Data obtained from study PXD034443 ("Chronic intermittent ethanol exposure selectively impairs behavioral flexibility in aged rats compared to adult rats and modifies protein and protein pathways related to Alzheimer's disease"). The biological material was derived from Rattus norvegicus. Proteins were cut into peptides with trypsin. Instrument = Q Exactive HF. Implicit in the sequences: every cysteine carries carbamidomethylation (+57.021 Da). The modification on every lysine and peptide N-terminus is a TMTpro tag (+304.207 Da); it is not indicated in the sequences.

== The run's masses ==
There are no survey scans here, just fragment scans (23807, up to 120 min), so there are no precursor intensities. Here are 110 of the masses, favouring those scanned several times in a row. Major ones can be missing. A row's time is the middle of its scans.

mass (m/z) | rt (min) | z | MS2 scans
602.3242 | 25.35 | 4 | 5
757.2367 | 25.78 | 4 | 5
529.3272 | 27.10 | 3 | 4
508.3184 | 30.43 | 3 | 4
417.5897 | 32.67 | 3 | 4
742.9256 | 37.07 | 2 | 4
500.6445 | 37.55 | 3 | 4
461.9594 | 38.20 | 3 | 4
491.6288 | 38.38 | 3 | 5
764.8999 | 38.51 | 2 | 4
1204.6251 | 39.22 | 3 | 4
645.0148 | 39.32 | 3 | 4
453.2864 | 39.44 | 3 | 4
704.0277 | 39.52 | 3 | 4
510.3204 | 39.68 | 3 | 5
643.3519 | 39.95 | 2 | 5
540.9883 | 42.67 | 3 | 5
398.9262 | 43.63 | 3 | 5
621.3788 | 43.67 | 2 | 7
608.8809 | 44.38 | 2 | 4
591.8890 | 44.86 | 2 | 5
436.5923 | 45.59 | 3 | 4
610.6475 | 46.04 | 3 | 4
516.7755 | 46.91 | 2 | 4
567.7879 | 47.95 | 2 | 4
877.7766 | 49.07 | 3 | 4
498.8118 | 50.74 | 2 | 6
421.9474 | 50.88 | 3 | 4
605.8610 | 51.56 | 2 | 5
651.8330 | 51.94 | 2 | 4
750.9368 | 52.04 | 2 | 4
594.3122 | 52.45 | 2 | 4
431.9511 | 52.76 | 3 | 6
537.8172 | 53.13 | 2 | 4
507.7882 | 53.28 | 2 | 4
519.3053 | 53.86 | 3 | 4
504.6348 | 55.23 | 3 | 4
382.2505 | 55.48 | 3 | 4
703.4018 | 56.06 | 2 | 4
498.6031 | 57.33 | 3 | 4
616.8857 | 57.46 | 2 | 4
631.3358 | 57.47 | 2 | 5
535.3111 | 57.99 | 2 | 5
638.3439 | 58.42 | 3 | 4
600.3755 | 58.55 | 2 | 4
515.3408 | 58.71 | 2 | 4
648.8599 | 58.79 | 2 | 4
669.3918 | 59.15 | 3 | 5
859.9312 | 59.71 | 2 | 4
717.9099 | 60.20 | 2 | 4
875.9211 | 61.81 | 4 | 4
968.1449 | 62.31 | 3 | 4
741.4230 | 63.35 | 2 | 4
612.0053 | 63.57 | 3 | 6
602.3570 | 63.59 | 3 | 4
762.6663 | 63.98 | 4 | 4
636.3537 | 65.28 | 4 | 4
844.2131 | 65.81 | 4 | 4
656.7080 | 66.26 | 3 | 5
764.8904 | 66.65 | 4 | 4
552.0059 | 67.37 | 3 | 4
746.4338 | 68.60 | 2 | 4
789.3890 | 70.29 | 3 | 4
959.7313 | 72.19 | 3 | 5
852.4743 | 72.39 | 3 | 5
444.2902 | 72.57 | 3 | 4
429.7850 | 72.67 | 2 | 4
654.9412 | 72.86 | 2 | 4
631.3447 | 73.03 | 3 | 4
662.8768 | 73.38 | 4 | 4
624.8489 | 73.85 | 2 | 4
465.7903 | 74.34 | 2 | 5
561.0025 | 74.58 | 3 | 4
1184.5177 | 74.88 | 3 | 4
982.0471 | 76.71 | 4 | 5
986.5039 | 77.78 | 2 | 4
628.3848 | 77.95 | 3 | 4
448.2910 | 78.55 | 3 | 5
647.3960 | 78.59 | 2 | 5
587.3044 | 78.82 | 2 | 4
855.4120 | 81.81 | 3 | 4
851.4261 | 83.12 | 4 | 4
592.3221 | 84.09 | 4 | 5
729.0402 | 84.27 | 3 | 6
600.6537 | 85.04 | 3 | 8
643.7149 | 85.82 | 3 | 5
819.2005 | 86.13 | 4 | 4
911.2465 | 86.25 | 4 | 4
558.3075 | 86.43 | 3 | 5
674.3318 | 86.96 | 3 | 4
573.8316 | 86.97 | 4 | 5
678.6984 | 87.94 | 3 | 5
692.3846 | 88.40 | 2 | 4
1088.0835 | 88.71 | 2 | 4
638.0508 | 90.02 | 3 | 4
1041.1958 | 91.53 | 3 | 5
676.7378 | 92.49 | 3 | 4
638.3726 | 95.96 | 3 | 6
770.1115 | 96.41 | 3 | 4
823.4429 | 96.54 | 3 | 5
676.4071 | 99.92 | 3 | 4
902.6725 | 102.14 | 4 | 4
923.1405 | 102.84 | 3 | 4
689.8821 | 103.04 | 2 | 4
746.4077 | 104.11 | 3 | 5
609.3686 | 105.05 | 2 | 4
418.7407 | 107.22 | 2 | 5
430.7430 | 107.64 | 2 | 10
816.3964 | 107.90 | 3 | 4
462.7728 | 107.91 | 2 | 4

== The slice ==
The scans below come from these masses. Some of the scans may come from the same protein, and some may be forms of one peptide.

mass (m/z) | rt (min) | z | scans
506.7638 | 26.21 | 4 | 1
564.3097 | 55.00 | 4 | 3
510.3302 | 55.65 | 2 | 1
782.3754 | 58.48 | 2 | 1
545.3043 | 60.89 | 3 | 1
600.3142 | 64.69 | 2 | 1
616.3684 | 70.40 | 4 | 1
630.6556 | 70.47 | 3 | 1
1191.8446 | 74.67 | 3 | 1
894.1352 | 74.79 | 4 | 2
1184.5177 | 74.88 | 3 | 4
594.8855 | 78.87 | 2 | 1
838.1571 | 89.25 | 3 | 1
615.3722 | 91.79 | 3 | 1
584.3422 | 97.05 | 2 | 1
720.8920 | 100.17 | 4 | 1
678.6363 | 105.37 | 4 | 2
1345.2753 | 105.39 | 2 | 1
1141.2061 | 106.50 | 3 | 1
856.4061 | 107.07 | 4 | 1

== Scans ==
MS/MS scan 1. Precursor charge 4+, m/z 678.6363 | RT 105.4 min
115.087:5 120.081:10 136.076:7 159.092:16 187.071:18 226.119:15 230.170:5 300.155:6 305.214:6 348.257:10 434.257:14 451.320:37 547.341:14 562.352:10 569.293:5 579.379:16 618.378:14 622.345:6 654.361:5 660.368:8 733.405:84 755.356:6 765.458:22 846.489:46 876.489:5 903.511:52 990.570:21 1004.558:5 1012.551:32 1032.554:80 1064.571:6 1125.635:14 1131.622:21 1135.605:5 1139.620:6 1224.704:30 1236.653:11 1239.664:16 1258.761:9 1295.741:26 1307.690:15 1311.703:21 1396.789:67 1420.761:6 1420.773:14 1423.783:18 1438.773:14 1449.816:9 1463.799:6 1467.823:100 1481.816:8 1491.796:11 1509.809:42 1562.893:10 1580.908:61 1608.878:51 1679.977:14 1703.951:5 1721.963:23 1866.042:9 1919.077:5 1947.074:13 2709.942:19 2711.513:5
Peak labels: -
Leading candidate: not identified

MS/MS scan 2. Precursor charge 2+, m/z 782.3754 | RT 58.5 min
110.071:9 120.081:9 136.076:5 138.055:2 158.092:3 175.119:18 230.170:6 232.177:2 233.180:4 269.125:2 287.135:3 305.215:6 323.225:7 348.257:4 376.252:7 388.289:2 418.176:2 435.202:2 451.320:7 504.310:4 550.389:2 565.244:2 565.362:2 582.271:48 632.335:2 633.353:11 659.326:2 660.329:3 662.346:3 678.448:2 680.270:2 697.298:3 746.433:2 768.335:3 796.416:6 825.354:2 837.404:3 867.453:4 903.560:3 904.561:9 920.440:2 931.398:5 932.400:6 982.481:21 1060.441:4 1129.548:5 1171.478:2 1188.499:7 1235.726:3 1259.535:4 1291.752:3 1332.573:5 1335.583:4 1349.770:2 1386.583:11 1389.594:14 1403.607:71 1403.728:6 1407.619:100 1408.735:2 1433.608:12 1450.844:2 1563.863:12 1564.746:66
Peak labels: 175.12 is y1 +R; 435.20 is y3 +ME; 582.27 is y4 +F; 697.30 is y5 +D; 768.34 is y6 +A; 931.40 is y7 +Y; 1060.44 is y8 +E; 1188.50 is y9 +Q; 376.25 is b1 +A; 504.31 is b2 +Q; 633.35 is b3 +E; 796.42 is b4 +Y; 867.45 is b5 +A; 982.48 is b6 +D; 1129.55 is b7 +F; 158.09 is y1-NH3; 287.14 is y2-NH3; 418.18 is y3-NH3; 565.24 is y4-NH3; 680.27 is y5-NH3; 1171.48 is y9-NH3; 348.26 is a1; 120.08 is F immonium; 136.08 is Y immonium; 305.22 is cleaved tag
Leading candidate: AQEYADFMER (0.99)

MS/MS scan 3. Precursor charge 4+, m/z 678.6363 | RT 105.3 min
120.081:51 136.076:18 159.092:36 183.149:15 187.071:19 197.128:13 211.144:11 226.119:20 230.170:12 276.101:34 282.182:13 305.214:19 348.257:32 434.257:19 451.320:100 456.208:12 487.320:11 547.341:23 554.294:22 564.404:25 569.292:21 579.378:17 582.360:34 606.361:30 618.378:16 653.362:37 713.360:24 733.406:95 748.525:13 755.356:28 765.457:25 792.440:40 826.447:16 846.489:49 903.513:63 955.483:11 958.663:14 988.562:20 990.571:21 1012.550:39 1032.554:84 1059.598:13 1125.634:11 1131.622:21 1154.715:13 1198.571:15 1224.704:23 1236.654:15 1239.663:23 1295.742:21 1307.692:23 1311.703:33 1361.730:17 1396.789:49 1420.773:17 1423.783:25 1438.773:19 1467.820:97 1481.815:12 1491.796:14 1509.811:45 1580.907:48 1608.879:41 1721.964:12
Peak labels: -
Leading candidate: unidentified

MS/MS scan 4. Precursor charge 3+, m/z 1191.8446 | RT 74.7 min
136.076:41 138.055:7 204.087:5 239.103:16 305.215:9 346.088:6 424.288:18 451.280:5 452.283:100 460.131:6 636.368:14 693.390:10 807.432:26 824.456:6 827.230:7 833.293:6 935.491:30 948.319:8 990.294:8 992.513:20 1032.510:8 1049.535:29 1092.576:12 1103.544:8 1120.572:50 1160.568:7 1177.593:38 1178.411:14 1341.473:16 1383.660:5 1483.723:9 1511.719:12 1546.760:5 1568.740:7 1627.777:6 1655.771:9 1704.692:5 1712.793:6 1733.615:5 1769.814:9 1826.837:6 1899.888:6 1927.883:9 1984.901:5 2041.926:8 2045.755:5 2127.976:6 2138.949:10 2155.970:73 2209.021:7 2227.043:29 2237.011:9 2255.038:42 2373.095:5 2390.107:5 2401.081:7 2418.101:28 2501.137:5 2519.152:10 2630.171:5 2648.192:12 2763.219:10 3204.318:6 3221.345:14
Peak labels: -
Leading candidate: not identified

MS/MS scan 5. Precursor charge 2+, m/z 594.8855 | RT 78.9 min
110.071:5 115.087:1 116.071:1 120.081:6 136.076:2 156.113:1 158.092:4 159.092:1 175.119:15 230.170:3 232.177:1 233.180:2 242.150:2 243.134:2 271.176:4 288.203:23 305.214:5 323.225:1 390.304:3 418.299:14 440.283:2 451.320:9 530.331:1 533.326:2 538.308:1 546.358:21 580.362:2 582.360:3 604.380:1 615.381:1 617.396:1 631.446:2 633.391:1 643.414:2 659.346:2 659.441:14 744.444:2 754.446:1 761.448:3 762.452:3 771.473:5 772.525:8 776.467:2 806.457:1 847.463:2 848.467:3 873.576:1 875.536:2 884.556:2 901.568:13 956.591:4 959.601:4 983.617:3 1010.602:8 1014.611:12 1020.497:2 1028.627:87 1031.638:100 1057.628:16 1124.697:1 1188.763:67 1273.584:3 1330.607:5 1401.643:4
Peak labels: 175.12 is y1 +R; 288.20 is y2 +L; 530.33 is y4 +IE; 643.41 is y5 +L; 771.47 is y6 +Q; 418.30 is b1 +L; 546.36 is b2 +Q; 659.44 is b3 +L; 772.53 is b4 +I; 901.57 is b5 +E; 158.09 is y1-NH3; 271.18 is y2-NH3; 754.45 is y6-NH3; 390.30 is a1; 631.45 is a3; 873.58 is a5; 1188.76 is p; 305.21 is cleaved tag
Leading candidate: LQLIELR (0.60); alternatively LQILELR (0.35); alternatively LQLLEIR (0.05)
I/L variants: identical fragment masses.

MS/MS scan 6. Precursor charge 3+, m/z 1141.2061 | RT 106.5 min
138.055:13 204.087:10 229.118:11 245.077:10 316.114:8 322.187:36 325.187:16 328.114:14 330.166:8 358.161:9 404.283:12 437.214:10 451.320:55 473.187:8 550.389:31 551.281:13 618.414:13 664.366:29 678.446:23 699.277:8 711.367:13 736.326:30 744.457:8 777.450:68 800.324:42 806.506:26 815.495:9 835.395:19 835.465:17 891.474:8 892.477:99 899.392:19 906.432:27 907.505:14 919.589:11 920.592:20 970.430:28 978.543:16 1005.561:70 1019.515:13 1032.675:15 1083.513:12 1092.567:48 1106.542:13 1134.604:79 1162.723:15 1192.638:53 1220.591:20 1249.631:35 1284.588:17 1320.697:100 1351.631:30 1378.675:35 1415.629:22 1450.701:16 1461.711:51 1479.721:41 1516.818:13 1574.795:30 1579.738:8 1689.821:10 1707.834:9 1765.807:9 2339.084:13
Peak labels: 322.19 is y2 +FR; 437.21 is y3 +D; 699.28 is y5 +M[Oxidation]D; 800.32 is y6 +T; 899.39 is y7 +V; 970.43 is y8 +A; 1083.51 is y9 +L; 1284.59 is y11 +NS; 1415.63 is y12 +M; 551.28 is b2 +MD; 664.37 is b3 +L; 777.45 is b4 +I; 892.48 is b5 +D; 1005.56 is b6 +L; 1134.60 is b7 +E; 1249.63 is b8 +D; 1378.68 is b9 +E; 1479.72 is b10 +T; 1707.83 is b12 +ID; 2339.08 is b18; 736.33 is y6-CH4SO; 835.40 is y7-CH4SO; 906.43 is y8-CH4SO; 1019.52 is y9-CH4SO; 1106.54 is y10-CH4SO; 1220.59 is y11-CH4SO; 1351.63 is y12-CH4SO; 1450.70 is y13-CH4SO; 1579.74 is y14-CH4SO; 1765.81 is y16-CH4SO; 1461.71 is b10-H2O; 1574.80 is b11-H2O; 1689.82 is b12-H2O; 229.12 is DL internal; 245.08 is ED internal; 316.11 is DAE internal; 330.17 is TID internal; 358.16 is DLE internal; 473.19 is DLED internal
Leading candidate: MDLIDLEDETIDAEVMNSLAVTM[Oxidation]DDFR (0.99)

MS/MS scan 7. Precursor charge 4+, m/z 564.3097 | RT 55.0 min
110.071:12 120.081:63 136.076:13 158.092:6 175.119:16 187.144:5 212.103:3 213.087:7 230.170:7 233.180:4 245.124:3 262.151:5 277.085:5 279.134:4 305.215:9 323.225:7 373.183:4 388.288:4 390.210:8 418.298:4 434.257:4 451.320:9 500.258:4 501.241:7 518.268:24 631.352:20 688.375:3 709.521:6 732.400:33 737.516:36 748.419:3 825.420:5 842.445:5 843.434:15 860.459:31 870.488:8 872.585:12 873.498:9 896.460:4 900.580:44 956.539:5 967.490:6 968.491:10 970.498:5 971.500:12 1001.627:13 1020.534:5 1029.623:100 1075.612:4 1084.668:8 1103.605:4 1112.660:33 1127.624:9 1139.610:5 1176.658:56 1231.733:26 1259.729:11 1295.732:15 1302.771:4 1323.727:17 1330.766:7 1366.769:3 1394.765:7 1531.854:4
Peak labels: 175.12 is y1 +R; 262.15 is y2 +S; 390.21 is y3 +Q; 518.27 is y4 +Q; 631.35 is y5 +L; 732.40 is y6 +T; 860.46 is y7 +Q; 737.52 is b1 +K; 900.58 is b2 +Y; 1029.62 is b3 +E; 1176.66 is b4 +M[Oxidation]; 1323.73 is b5 +F; 1394.77 is b6 +A; 158.09 is y1-NH3; 245.12 is y2-NH3; 373.18 is y3-NH3; 500.26 is y4-H2O; 501.24 is y4-NH3; 842.45 is y7-H2O; 843.43 is y7-NH3; 1112.66 is b4-CH4SO; 1259.73 is b5-CH4SO; 1330.77 is b6-CH4SO; 709.52 is a1; 872.59 is a2; 1001.63 is a3; 1295.73 is a5; 1366.77 is a6; 277.09 is EM[Oxidation] internal; 120.08 is F immonium; 136.08 is Y immonium; 305.22 is cleaved tag
Leading candidate: KYEM[Oxidation]FAQTLQQSR (0.99)

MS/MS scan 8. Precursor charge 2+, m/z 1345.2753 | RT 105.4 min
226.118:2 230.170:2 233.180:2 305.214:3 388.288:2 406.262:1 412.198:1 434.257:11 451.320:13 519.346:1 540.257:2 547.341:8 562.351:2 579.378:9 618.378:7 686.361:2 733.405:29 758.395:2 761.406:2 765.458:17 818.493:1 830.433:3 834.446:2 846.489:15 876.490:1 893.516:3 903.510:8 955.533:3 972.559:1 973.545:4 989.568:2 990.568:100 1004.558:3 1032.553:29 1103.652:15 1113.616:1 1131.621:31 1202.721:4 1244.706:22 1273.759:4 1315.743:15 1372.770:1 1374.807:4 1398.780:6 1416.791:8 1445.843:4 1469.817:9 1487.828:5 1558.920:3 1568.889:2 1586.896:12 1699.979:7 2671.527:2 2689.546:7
Peak labels: 451.32 is y1 +K; 579.38 is y2 +Q; 765.46 is y3 +W; 893.52 is y4 +Q; 990.57 is y5 +P; 1103.65 is y6 +I; 1202.72 is y7 +V; 1273.76 is y8 +A; 1374.81 is y9 +T; 1445.84 is y10 +A; 1558.92 is y11 +L; 434.26 is b1 +E; 547.34 is b2 +I; 618.38 is b3 +A; 733.41 is b4 +D; 846.49 is b5 +L; 903.51 is b6 +G; 1032.55 is b7 +E; 1131.62 is b8 +V; 1244.71 is b9 +L; 1315.74 is b10 +A; 1416.79 is b11 +T; 1487.83 is b12 +A; 1586.90 is b13 +V; 1699.98 is b14 +I; 562.35 is y2-NH3; 876.49 is y4-NH3; 973.55 is y5-NH3; 1113.62 is b8-H2O; 1398.78 is b11-H2O; 1469.82 is b12-H2O; 1568.89 is b13-H2O; 406.26 is a1; 519.35 is a2; 818.49 is a5; 1004.56 is a7; 2689.55 is p; 226.12 is PQ internal; 412.20 is PQW internal; 540.26 is PQWQ internal; 305.21 is cleaved tag
Leading candidate: EIADLGEVLATAVIPQWQK (0.99)

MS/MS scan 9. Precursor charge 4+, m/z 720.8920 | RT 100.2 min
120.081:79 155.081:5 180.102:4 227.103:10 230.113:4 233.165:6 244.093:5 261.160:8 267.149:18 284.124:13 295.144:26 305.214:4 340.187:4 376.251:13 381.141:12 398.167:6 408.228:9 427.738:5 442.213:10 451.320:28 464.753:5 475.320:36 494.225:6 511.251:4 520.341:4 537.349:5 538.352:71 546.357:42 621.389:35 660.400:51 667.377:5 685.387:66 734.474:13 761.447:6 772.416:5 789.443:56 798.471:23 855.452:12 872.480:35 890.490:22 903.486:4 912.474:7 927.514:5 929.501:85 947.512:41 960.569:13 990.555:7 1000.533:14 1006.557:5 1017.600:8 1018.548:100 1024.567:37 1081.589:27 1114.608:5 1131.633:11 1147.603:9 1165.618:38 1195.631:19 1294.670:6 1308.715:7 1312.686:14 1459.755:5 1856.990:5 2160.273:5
Peak labels: 451.32 is y1 +K; 538.35 is y2 +S; 685.39 is y3 +M[Oxidation]; 798.47 is y4 +I; 927.51 is y5 +E; 1024.57 is y6 +P; 1081.59 is y7 +G; 1195.63 is y8 +N; 1308.72 is y9 +I; 376.25 is b1 +A; 475.32 is b2 +V; 546.36 is b3 +A; 660.40 is b4 +N; 789.44 is b5 +E; 890.49 is b6 +T; 947.51 is b7 +G; 1018.55 is b8 +A; 1165.62 is b9 +F; 1312.69 is b10 +F; 1459.76 is b11 +F; 1856.99 is b15; 520.34 is y2-H2O; 621.39 is y3-CH4SO; 667.38 is y3-H2O; 734.47 is y4-CH4SO; 960.57 is y6-CH4SO; 1006.56 is y6-H2O; 1131.63 is y8-CH4SO; 772.42 is b5-NH3; 872.48 is b6-H2O; 929.50 is b7-H2O; 1000.53 is b8-H2O; 1147.60 is b9-H2O; 1294.67 is b10-H2O; 761.45 is a5; 990.56 is a8; 155.08 is GP internal; 227.10 is PE internal; 230.11 is TGA internal; 233.17 is FL-CO internal; 244.09 is NE internal; 261.16 is FL internal; 267.15 is FF-CO internal; 284.12 is GPE internal; 295.14 is FF internal; 340.19 is PEI internal; 398.17 is NGPE internal; 408.23 is FFL internal; 442.21 is FFF internal; 120.08 is F immonium; 305.21 is cleaved tag
Leading candidate: AVANETGAFFFLINGPEIM[Oxidation]SK (0.99)

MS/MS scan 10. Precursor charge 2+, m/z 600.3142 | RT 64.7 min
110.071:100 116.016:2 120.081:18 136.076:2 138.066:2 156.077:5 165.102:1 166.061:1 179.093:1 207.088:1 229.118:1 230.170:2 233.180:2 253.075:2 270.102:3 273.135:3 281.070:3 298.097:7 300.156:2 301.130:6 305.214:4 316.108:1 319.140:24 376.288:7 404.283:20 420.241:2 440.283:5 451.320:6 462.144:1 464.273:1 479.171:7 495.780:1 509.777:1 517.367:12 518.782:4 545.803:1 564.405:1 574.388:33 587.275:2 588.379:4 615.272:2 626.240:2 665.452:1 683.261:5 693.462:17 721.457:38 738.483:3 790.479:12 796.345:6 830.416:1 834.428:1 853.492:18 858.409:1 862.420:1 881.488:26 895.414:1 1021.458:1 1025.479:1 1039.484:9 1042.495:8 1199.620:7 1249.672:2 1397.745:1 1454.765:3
Peak labels: -
Leading candidate: unknown

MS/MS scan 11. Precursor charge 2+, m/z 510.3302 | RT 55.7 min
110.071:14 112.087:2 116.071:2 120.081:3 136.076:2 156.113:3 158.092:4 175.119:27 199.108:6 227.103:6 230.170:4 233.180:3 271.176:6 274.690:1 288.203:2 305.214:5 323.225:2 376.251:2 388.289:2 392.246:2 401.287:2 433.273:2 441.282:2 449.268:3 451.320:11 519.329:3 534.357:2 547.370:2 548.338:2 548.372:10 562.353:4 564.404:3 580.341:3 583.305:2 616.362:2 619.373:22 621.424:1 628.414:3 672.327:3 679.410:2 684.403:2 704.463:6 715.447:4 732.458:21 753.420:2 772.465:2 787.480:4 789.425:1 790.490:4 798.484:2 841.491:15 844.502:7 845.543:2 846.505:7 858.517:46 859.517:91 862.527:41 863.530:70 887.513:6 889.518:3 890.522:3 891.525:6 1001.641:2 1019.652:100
Peak labels: 175.12 is y1 +R; 288.20 is y2 +L; 401.29 is y3 +L; 628.41 is y6 +GLG; 392.25 is b1 +S; 449.27 is b2 +G; 562.35 is b3 +L; 619.37 is b4 +G; 732.46 is b5 +L; 845.54 is b6 +L; 158.09 is y1-NH3; 271.18 is y2-NH3; 441.28 is y4-NH3; 534.36 is a3; 704.46 is a5; 1019.65 is p; 112.09 is R-NH3 immonium; 305.21 is cleaved tag
Leading candidate: SGLGLLR (0.95)

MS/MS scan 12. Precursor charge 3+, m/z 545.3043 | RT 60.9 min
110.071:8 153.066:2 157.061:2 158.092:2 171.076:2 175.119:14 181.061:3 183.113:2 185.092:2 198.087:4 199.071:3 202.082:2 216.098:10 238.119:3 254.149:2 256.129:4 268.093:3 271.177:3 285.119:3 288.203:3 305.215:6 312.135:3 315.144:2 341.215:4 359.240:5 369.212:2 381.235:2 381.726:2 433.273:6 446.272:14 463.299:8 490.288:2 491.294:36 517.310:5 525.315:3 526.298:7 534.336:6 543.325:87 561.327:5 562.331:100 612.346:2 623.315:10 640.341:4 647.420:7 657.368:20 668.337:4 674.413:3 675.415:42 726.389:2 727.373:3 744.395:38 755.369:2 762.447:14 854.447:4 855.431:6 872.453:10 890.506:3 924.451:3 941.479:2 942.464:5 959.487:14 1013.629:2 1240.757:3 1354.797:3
Peak labels: 175.12 is y1 +R; 288.20 is y2 +L; 359.24 is y3 +A; 446.27 is y4 +S; 543.33 is y5 +P; 657.37 is y6 +N; 744.40 is y7 +S; 872.45 is y8 +Q; 959.49 is y9 +S; 491.29 is b1 +W; 562.33 is b2 +A; 675.42 is b3 +L; 762.45 is b4 +S; 890.51 is b5 +Q; 158.09 is y1-NH3; 271.18 is y2-NH3; 525.32 is y5-H2O; 526.30 is y5-NH3; 640.34 is y6-NH3; 726.39 is y7-H2O; 727.37 is y7-NH3; 854.45 is y8-H2O; 855.43 is y8-NH3; 941.48 is y9-H2O; 942.46 is y9-NH3; 463.30 is a1; 534.34 is a2; 647.42 is a3; 185.09 is PS internal; 198.09 is SQ-H2O internal; 202.08 is SN internal; 216.10 is SQ internal; 238.12 is PSA-H2O internal; 256.13 is PSA internal; 369.21 is PSAL internal; 305.22 is cleaved tag
Leading candidate: WALSQSNPSALR (0.99)

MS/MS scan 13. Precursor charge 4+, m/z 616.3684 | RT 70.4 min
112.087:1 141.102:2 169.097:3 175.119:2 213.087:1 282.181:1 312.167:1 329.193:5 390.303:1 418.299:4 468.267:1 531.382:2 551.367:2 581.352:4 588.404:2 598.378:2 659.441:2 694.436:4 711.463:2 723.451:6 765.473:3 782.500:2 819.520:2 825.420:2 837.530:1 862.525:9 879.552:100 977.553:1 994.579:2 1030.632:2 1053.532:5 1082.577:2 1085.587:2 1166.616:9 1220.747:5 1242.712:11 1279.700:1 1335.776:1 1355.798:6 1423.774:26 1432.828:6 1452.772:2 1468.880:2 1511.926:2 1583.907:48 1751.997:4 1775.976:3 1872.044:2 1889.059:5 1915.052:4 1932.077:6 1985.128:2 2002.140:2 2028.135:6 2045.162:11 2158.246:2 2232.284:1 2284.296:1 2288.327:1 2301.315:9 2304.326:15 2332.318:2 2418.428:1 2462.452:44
Peak labels: 175.12 is y1 +R; 329.19 is y3 +PG; 598.38 is y5 +LR; 711.46 is y6 +I; 782.50 is y7 +A; 879.55 is y8 +P; 994.58 is y9 +D; 1220.75 is y11 +II; 1335.78 is y12 +D; 1432.83 is y13 +P; 1932.08 is y18; 2045.16 is y19 +I; 418.30 is b1 +I; 531.38 is b2 +I; 588.40 is b3 +G; 659.44 is b4 +A; 1030.63 is b7 +TNR; 1242.71 is b9 +PD; 1355.80 is b10 +I; 1468.88 is b11 +I; 1583.91 is b12 +D; 1752.00 is b14 +PA; 2288.33 is b19; 312.17 is y3-NH3; 468.27 is y4-NH3; 581.35 is y5-NH3; 694.44 is y6-NH3; 765.47 is y7-NH3; 862.53 is y8-NH3; 977.55 is y9-NH3; 1915.05 is y18-NH3; 2028.14 is y19-NH3; 390.30 is a1; 2462.45 is p; 141.10 is PA-CO internal; 169.10 is PA internal; 213.09 is PD internal; 282.18 is PAI internal; 551.37 is PAILR internal; 112.09 is R-NH3 immonium
Leading candidate: IIGATNRPDIIDPAILRPGR (0.99)

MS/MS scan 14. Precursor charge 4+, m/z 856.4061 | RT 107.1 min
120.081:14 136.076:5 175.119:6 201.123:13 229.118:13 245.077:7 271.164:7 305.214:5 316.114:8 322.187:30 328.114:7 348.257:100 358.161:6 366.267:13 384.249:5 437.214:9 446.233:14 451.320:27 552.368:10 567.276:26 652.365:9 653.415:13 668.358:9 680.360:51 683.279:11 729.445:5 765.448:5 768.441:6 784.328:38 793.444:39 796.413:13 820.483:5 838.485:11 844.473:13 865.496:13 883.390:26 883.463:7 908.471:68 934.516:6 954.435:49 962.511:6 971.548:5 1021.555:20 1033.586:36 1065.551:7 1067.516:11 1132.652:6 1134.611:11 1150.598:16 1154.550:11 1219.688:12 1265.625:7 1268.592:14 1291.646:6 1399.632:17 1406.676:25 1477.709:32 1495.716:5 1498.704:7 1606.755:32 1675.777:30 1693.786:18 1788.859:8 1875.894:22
Peak labels: 175.12 is y1 +R; 322.19 is y2 +F; 437.21 is y3 +D; 683.28 is y5 +MD; 784.33 is y6 +T; 883.39 is y7 +V; 954.44 is y8 +A; 1067.52 is y9 +L; 1154.55 is y10 +S; 1268.59 is y11 +N; 1399.63 is y12 +M; 1498.70 is y13 +V; 567.28 is b2 +M[Oxidation]D; 680.36 is b3 +L; 793.44 is b4 +I; 908.47 is b5 +D; 1021.56 is b6 +L; 1150.60 is b7 +E; 1265.63 is b8 +D; 1495.72 is b10 +ET; 729.45 is b4-CH4SO; 844.47 is b5-CH4SO; 1477.71 is b10-H2O; 652.37 is a3; 765.45 is a4; 201.12 is SL internal; 229.12 is DL internal; 245.08 is ED internal; 316.11 is DAE internal; 358.16 is DLE internal; 120.08 is F immonium; 305.21 is cleaved tag
Leading candidate: M[Oxidation]DLIDLEDETIDAEVMNSLAVTMDDFR selected as M+1 (0.99)

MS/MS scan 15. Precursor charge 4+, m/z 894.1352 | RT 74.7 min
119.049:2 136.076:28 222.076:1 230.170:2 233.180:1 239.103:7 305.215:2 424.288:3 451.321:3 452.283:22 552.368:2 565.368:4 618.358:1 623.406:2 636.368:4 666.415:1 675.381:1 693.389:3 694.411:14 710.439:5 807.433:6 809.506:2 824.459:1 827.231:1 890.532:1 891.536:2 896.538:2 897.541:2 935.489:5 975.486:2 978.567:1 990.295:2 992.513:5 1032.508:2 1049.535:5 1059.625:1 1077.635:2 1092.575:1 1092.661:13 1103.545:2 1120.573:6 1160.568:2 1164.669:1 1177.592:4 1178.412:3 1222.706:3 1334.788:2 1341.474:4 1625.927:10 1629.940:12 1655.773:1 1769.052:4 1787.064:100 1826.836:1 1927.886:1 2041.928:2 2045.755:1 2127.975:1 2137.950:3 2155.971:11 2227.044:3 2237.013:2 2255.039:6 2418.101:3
Peak labels: -
Leading candidate: no reliable match

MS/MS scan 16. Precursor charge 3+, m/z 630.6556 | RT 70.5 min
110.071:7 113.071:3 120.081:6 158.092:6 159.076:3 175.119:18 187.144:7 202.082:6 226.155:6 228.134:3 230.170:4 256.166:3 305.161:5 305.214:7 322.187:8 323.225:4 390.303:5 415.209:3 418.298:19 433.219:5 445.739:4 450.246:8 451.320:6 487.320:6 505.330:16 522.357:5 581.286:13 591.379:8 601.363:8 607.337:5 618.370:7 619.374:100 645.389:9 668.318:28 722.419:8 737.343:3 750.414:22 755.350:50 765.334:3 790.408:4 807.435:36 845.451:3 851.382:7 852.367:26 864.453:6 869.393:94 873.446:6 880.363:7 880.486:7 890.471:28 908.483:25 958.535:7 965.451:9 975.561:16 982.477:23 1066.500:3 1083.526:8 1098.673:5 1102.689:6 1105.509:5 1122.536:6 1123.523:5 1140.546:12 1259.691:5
Peak labels: 175.12 is y1 +R; 322.19 is y2 +F; 450.25 is y3 +Q; 581.29 is y4 +M; 668.32 is y5 +S; 755.35 is y6 +S; 869.39 is y7 +N; 982.48 is y8 +L; 1083.53 is y9 +T; 1140.55 is y10 +G; 418.30 is b1 +L; 505.33 is b2 +S; 619.37 is b3 +N; 750.41 is b4 +M; 807.44 is b5 +G; 908.48 is b6 +T; 158.09 is y1-NH3; 305.16 is y2-NH3; 433.22 is y3-NH3; 737.34 is y6-H2O; 851.38 is y7-H2O; 852.37 is y7-NH3; 965.45 is y8-NH3; 1066.50 is y9-NH3; 1122.54 is y10-H2O; 1123.52 is y10-NH3; 487.32 is b2-H2O; 601.36 is b3-H2O; 790.41 is b5-NH3; 890.47 is b6-H2O; 390.30 is a1; 591.38 is a3; 722.42 is a4; 880.49 is a6; 159.08 is GT internal; 202.08 is SN internal; 228.13 is LN internal; 120.08 is F immonium; 305.21 is cleaved tag
Leading candidate: LSNMGTLNSSMQFR (0.99)

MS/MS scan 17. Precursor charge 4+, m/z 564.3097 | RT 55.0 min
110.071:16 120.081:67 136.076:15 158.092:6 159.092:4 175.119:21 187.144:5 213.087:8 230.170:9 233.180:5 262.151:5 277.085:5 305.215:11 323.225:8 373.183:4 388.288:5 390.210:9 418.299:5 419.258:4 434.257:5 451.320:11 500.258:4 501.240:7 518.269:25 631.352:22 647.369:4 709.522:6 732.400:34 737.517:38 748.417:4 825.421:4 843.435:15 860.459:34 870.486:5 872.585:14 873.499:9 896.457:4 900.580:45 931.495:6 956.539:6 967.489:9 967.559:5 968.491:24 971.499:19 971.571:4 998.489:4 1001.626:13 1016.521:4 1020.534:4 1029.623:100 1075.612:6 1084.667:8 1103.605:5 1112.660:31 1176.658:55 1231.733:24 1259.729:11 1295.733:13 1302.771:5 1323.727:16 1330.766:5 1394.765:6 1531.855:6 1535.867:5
Same precursor as scan 7 and at about the same time. The peaks in common include that scan's b6, y1, y2, y3, y4, y5, y6 and y7.
Peak labels: 175.12 is y1 +R; 262.15 is y2 +S; 390.21 is y3 +Q; 518.27 is y4 +Q; 631.35 is y5 +L; 732.40 is y6 +T; 860.46 is y7 +Q; 931.50 is y8 +A; 737.52 is b1 +K; 900.58 is b2 +Y; 1029.62 is b3 +E; 1176.66 is b4 +M[Oxidation]; 1323.73 is b5 +F; 1394.77 is b6 +A; 158.09 is y1-NH3; 373.18 is y3-NH3; 500.26 is y4-H2O; 501.24 is y4-NH3; 843.44 is y7-NH3; 1112.66 is b4-CH4SO; 1259.73 is b5-CH4SO; 1330.77 is b6-CH4SO; 709.52 is a1; 872.59 is a2; 1001.63 is a3; 1295.73 is a5; 277.09 is EM[Oxidation] internal; 120.08 is F immonium; 136.08 is Y immonium; 305.22 is cleaved tag
Leading candidate: KYEM[Oxidation]FAQTLQQSR (0.99)

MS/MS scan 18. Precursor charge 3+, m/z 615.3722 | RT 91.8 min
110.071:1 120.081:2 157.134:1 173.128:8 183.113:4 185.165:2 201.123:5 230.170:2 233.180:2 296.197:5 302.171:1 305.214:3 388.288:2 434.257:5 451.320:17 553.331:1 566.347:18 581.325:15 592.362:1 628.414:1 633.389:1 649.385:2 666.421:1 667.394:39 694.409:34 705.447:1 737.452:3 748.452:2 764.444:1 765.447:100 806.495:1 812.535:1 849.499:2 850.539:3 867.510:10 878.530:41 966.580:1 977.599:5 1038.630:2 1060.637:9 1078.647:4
Peak labels: 451.32 is y1 +K; 566.35 is y2 +D; 667.39 is y3 +T; 867.51 is y5 +TV; 966.58 is y6 +V; 434.26 is b1 +E; 581.33 is b2 +F; 694.41 is b3 +L; 765.45 is b4 +A; 878.53 is b5 +L; 977.60 is b6 +V; 1078.65 is b7 +T; 649.39 is y3-H2O; 748.45 is y4-H2O; 849.50 is y5-H2O; 1060.64 is b7-H2O; 553.33 is a2; 666.42 is a3; 737.45 is a4; 850.54 is a5; 173.13 is VT-CO internal; 183.11 is VT-H2O internal; 201.12 is VT internal; 302.17 is TVT internal; 120.08 is F immonium; 305.21 is cleaved tag
Leading candidate: EFLALVTVTDK (0.99)

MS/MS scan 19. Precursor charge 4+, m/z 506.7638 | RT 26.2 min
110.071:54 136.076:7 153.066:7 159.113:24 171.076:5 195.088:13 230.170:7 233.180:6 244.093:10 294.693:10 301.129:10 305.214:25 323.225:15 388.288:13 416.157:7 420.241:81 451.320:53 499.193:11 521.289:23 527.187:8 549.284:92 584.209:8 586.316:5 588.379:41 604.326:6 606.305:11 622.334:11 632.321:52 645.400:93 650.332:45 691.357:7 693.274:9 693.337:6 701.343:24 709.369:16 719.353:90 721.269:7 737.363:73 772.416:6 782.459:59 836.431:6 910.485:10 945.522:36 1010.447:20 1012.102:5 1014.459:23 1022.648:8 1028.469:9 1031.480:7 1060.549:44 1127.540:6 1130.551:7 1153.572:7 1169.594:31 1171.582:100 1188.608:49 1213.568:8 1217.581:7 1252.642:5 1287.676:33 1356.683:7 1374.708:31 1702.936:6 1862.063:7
Peak labels: 451.32 is y1 +K; 588.38 is y2 +H; 294.69 is y2++; 645.40 is y3 +G; 782.46 is y4 +H; 945.52 is y5 +Y; 1060.55 is y6 +D; 1188.61 is y7 +Q; 1287.68 is y8 +V; 1374.71 is y9 +S; 420.24 is b1 +D; 549.28 is b2 +E; 650.33 is b3 +T; 737.36 is b4 +S; 836.43 is b5 +V; 1171.58 is y7-NH3; 632.32 is b3-H2O; 719.35 is b4-H2O; 521.29 is a2; 622.33 is a3; 709.37 is a4; 195.09 is HG internal; 244.09 is QD internal; 301.13 is YH internal; 416.16 is DYH internal; 110.07 is H immonium; 136.08 is Y immonium; 305.21 is cleaved tag
Leading candidate: DETSVQDYHGHK (0.99)

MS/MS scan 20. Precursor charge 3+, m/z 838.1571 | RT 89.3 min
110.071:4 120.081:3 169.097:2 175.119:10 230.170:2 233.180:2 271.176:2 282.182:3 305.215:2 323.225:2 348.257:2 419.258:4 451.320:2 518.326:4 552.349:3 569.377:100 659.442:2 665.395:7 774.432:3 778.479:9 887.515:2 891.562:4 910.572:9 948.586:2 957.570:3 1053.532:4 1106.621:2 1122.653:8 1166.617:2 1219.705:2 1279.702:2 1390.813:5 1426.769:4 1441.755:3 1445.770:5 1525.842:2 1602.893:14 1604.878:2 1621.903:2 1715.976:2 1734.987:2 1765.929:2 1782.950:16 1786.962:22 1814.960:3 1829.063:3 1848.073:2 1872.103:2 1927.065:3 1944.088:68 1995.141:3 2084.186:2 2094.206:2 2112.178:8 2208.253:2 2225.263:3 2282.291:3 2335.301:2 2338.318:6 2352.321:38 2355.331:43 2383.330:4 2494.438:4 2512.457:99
Peak labels: 175.12 is y1 +R; 569.38 is y5; 910.57 is y8 +IID; 1122.65 is y10 +PD; 1621.90 is y15; 1734.99 is y16 +I; 1848.07 is y17 +I; 1995.14 is y18 +F; 2094.21 is y19 +V; 419.26 is b1 +N; 518.33 is b2 +V; 665.40 is b3 +F; 778.48 is b4 +I; 891.56 is b5 +I; 948.59 is b6 +G; 1390.81 is b10; 1602.89 is b12 +PD; 1715.98 is b13 +I; 1829.06 is b14 +I; 1944.09 is b15 +D; 2112.18 is b17 +PA; 2225.26 is b18 +I; 271.18 is y2-NH3; 552.35 is y5-NH3; 774.43 is y14-NH3++; 1604.88 is y15-NH3; 1927.07 is b15-NH3; 2208.25 is b18-NH3; 2084.19 is a17; 2512.46 is p; 169.10 is PA internal; 282.18 is PAI internal; 120.08 is F immonium; 305.22 is cleaved tag
Leading candidate: NVFIIGATNRPDIIDPAILR (0.99)

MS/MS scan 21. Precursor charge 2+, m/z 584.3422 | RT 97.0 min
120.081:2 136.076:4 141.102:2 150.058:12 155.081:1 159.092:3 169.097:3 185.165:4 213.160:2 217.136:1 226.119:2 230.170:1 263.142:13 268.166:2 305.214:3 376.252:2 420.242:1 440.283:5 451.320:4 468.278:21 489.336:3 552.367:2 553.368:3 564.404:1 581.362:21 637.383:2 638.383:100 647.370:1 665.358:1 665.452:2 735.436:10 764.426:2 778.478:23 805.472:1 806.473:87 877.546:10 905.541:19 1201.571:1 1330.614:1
Peak labels: 150.06 is y1 +M; 263.14 is y2 +L; 468.28 is b1 +Y; 581.36 is b2 +L; 638.38 is b3 +G; 735.44 is b4 +P; 806.47 is b5 +A; 905.54 is b6 +V; 440.28 is a1; 553.37 is a2; 778.48 is a5; 877.55 is a6; 141.10 is PA-CO internal; 155.08 is GP internal; 169.10 is PA internal; 185.17 is VL-CO internal; 213.16 is VL internal; 226.12 is GPA internal; 268.17 is LGP internal; 136.08 is Y immonium; 305.21 is cleaved tag
Leading candidate: YLGPAVLM (0.99)

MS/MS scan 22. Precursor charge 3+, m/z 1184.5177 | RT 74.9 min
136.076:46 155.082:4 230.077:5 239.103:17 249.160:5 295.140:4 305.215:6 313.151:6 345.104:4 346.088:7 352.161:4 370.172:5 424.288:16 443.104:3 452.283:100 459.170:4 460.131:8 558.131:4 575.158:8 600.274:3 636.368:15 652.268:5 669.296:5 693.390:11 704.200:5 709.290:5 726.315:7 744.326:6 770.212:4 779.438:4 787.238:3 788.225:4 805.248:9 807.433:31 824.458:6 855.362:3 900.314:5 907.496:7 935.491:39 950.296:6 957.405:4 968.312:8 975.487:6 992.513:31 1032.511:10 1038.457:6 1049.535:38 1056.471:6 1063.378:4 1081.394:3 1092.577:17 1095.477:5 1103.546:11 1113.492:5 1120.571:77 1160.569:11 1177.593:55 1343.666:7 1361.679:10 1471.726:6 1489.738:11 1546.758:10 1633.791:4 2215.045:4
Peak labels: 239.10 is y2 +YG; 452.28 is b1 +F; 636.37 is b3 +PS; 693.39 is b4 +G; 807.43 is b5 +N; 935.49 is b6 +Q; 992.51 is b7 +G; 1049.54 is b8 +G; 1120.57 is b9 +A; 1177.59 is b10 +G; 1361.68 is b12 +PS; 1489.74 is b13 +Q; 1546.76 is b14 +G; 1633.79 is b15 +S; 975.49 is b7-NH3; 1032.51 is b8-NH3; 1103.55 is b9-NH3; 1160.57 is b10-NH3; 1343.67 is b12-H2O; 1471.73 is b13-H2O; 2215.05 is b23-H2O; 424.29 is a1; 779.44 is a5; 907.50 is a6; 1092.58 is a9; 155.08 is GP internal; 230.08 is DN internal; 295.14 is PSQ-H2O internal; 313.15 is PSQ internal; 345.10 is DND internal; 346.09 is DDD internal; 370.17 is GPSQ internal; 459.17 is DDDL internal; 460.13 is DNDD internal; 136.08 is Y immonium; 305.22 is cleaved tag
Leading candidate: FPSGNQGGAGPSQGSGGGTGGNVYTEDNDDDLYG (0.90)

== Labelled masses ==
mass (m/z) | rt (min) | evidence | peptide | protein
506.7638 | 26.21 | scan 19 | DETSVQDYHGHK | Prep
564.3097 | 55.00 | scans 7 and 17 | KYEM[Oxidation]FAQTLQQSR | Vcp
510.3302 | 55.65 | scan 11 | SGLGLLR | Pnma8b
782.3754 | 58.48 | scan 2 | AQEYADFMER | Brinp2
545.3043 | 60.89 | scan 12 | WALSQSNPSALR | Vcp
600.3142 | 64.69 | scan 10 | unknown | -
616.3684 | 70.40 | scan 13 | IIGATNRPDIIDPAILRPGR | Vcp
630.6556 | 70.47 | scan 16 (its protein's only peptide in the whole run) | LSNMGTLNSSMQFR | Prickle2 (rests on one peptide)
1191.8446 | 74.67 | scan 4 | unknown | -
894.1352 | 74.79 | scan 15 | unknown | -
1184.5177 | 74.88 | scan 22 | FPSGNQGGAGPSQGSGGGTGGNVYTEDNDDDLYG | Vcp
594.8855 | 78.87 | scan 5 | LQLIELR (I or L uncertain) | Brinp2 (or a close relative)
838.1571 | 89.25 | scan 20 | NVFIIGATNRPDIIDPAILR | Vcp
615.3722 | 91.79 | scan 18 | EFLALVTVTDK | Pnma8b
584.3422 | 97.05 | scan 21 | YLGPAVLM | Sdhb
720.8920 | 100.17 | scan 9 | AVANETGAFFFLINGPEIM[Oxidation]SK | Vcp
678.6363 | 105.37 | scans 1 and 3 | unknown | -
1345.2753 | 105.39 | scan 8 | EIADLGEVLATAVIPQWQK | Aars1
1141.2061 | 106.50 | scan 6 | MDLIDLEDETIDAEVMNSLAVTM[Oxidation]DDFR | Vcp
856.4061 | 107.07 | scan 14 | M[Oxidation]DLIDLEDETIDAEVMNSLAVTMDDFR selected as M+1 | Vcp

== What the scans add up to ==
- Scans 2 and 5: 2 peptides of BMP/retinoic acid-inducible neural-specific protein 2 (Brinp2, Q8K1M8). These scans cover residues 68-77 and 718-724 of its 783 residues. 1 of the peptides could also come from a close relative.
- Scans 6, 7, 9, 12, 13, 14, 17, 20 and 22: 7 peptides of Transitional endoplasmic reticulum ATPase (Vcp, P46462). These scans cover residues 257-277, 427-465, 616-638, 754-766 and 773-806 of its 806 residues.
- Scans 11 and 18: 2 peptides of PNMA family member 8B (Pnma8b, D3ZQN3). These scans cover residues 247-257 and 454-460 of its 667 residues.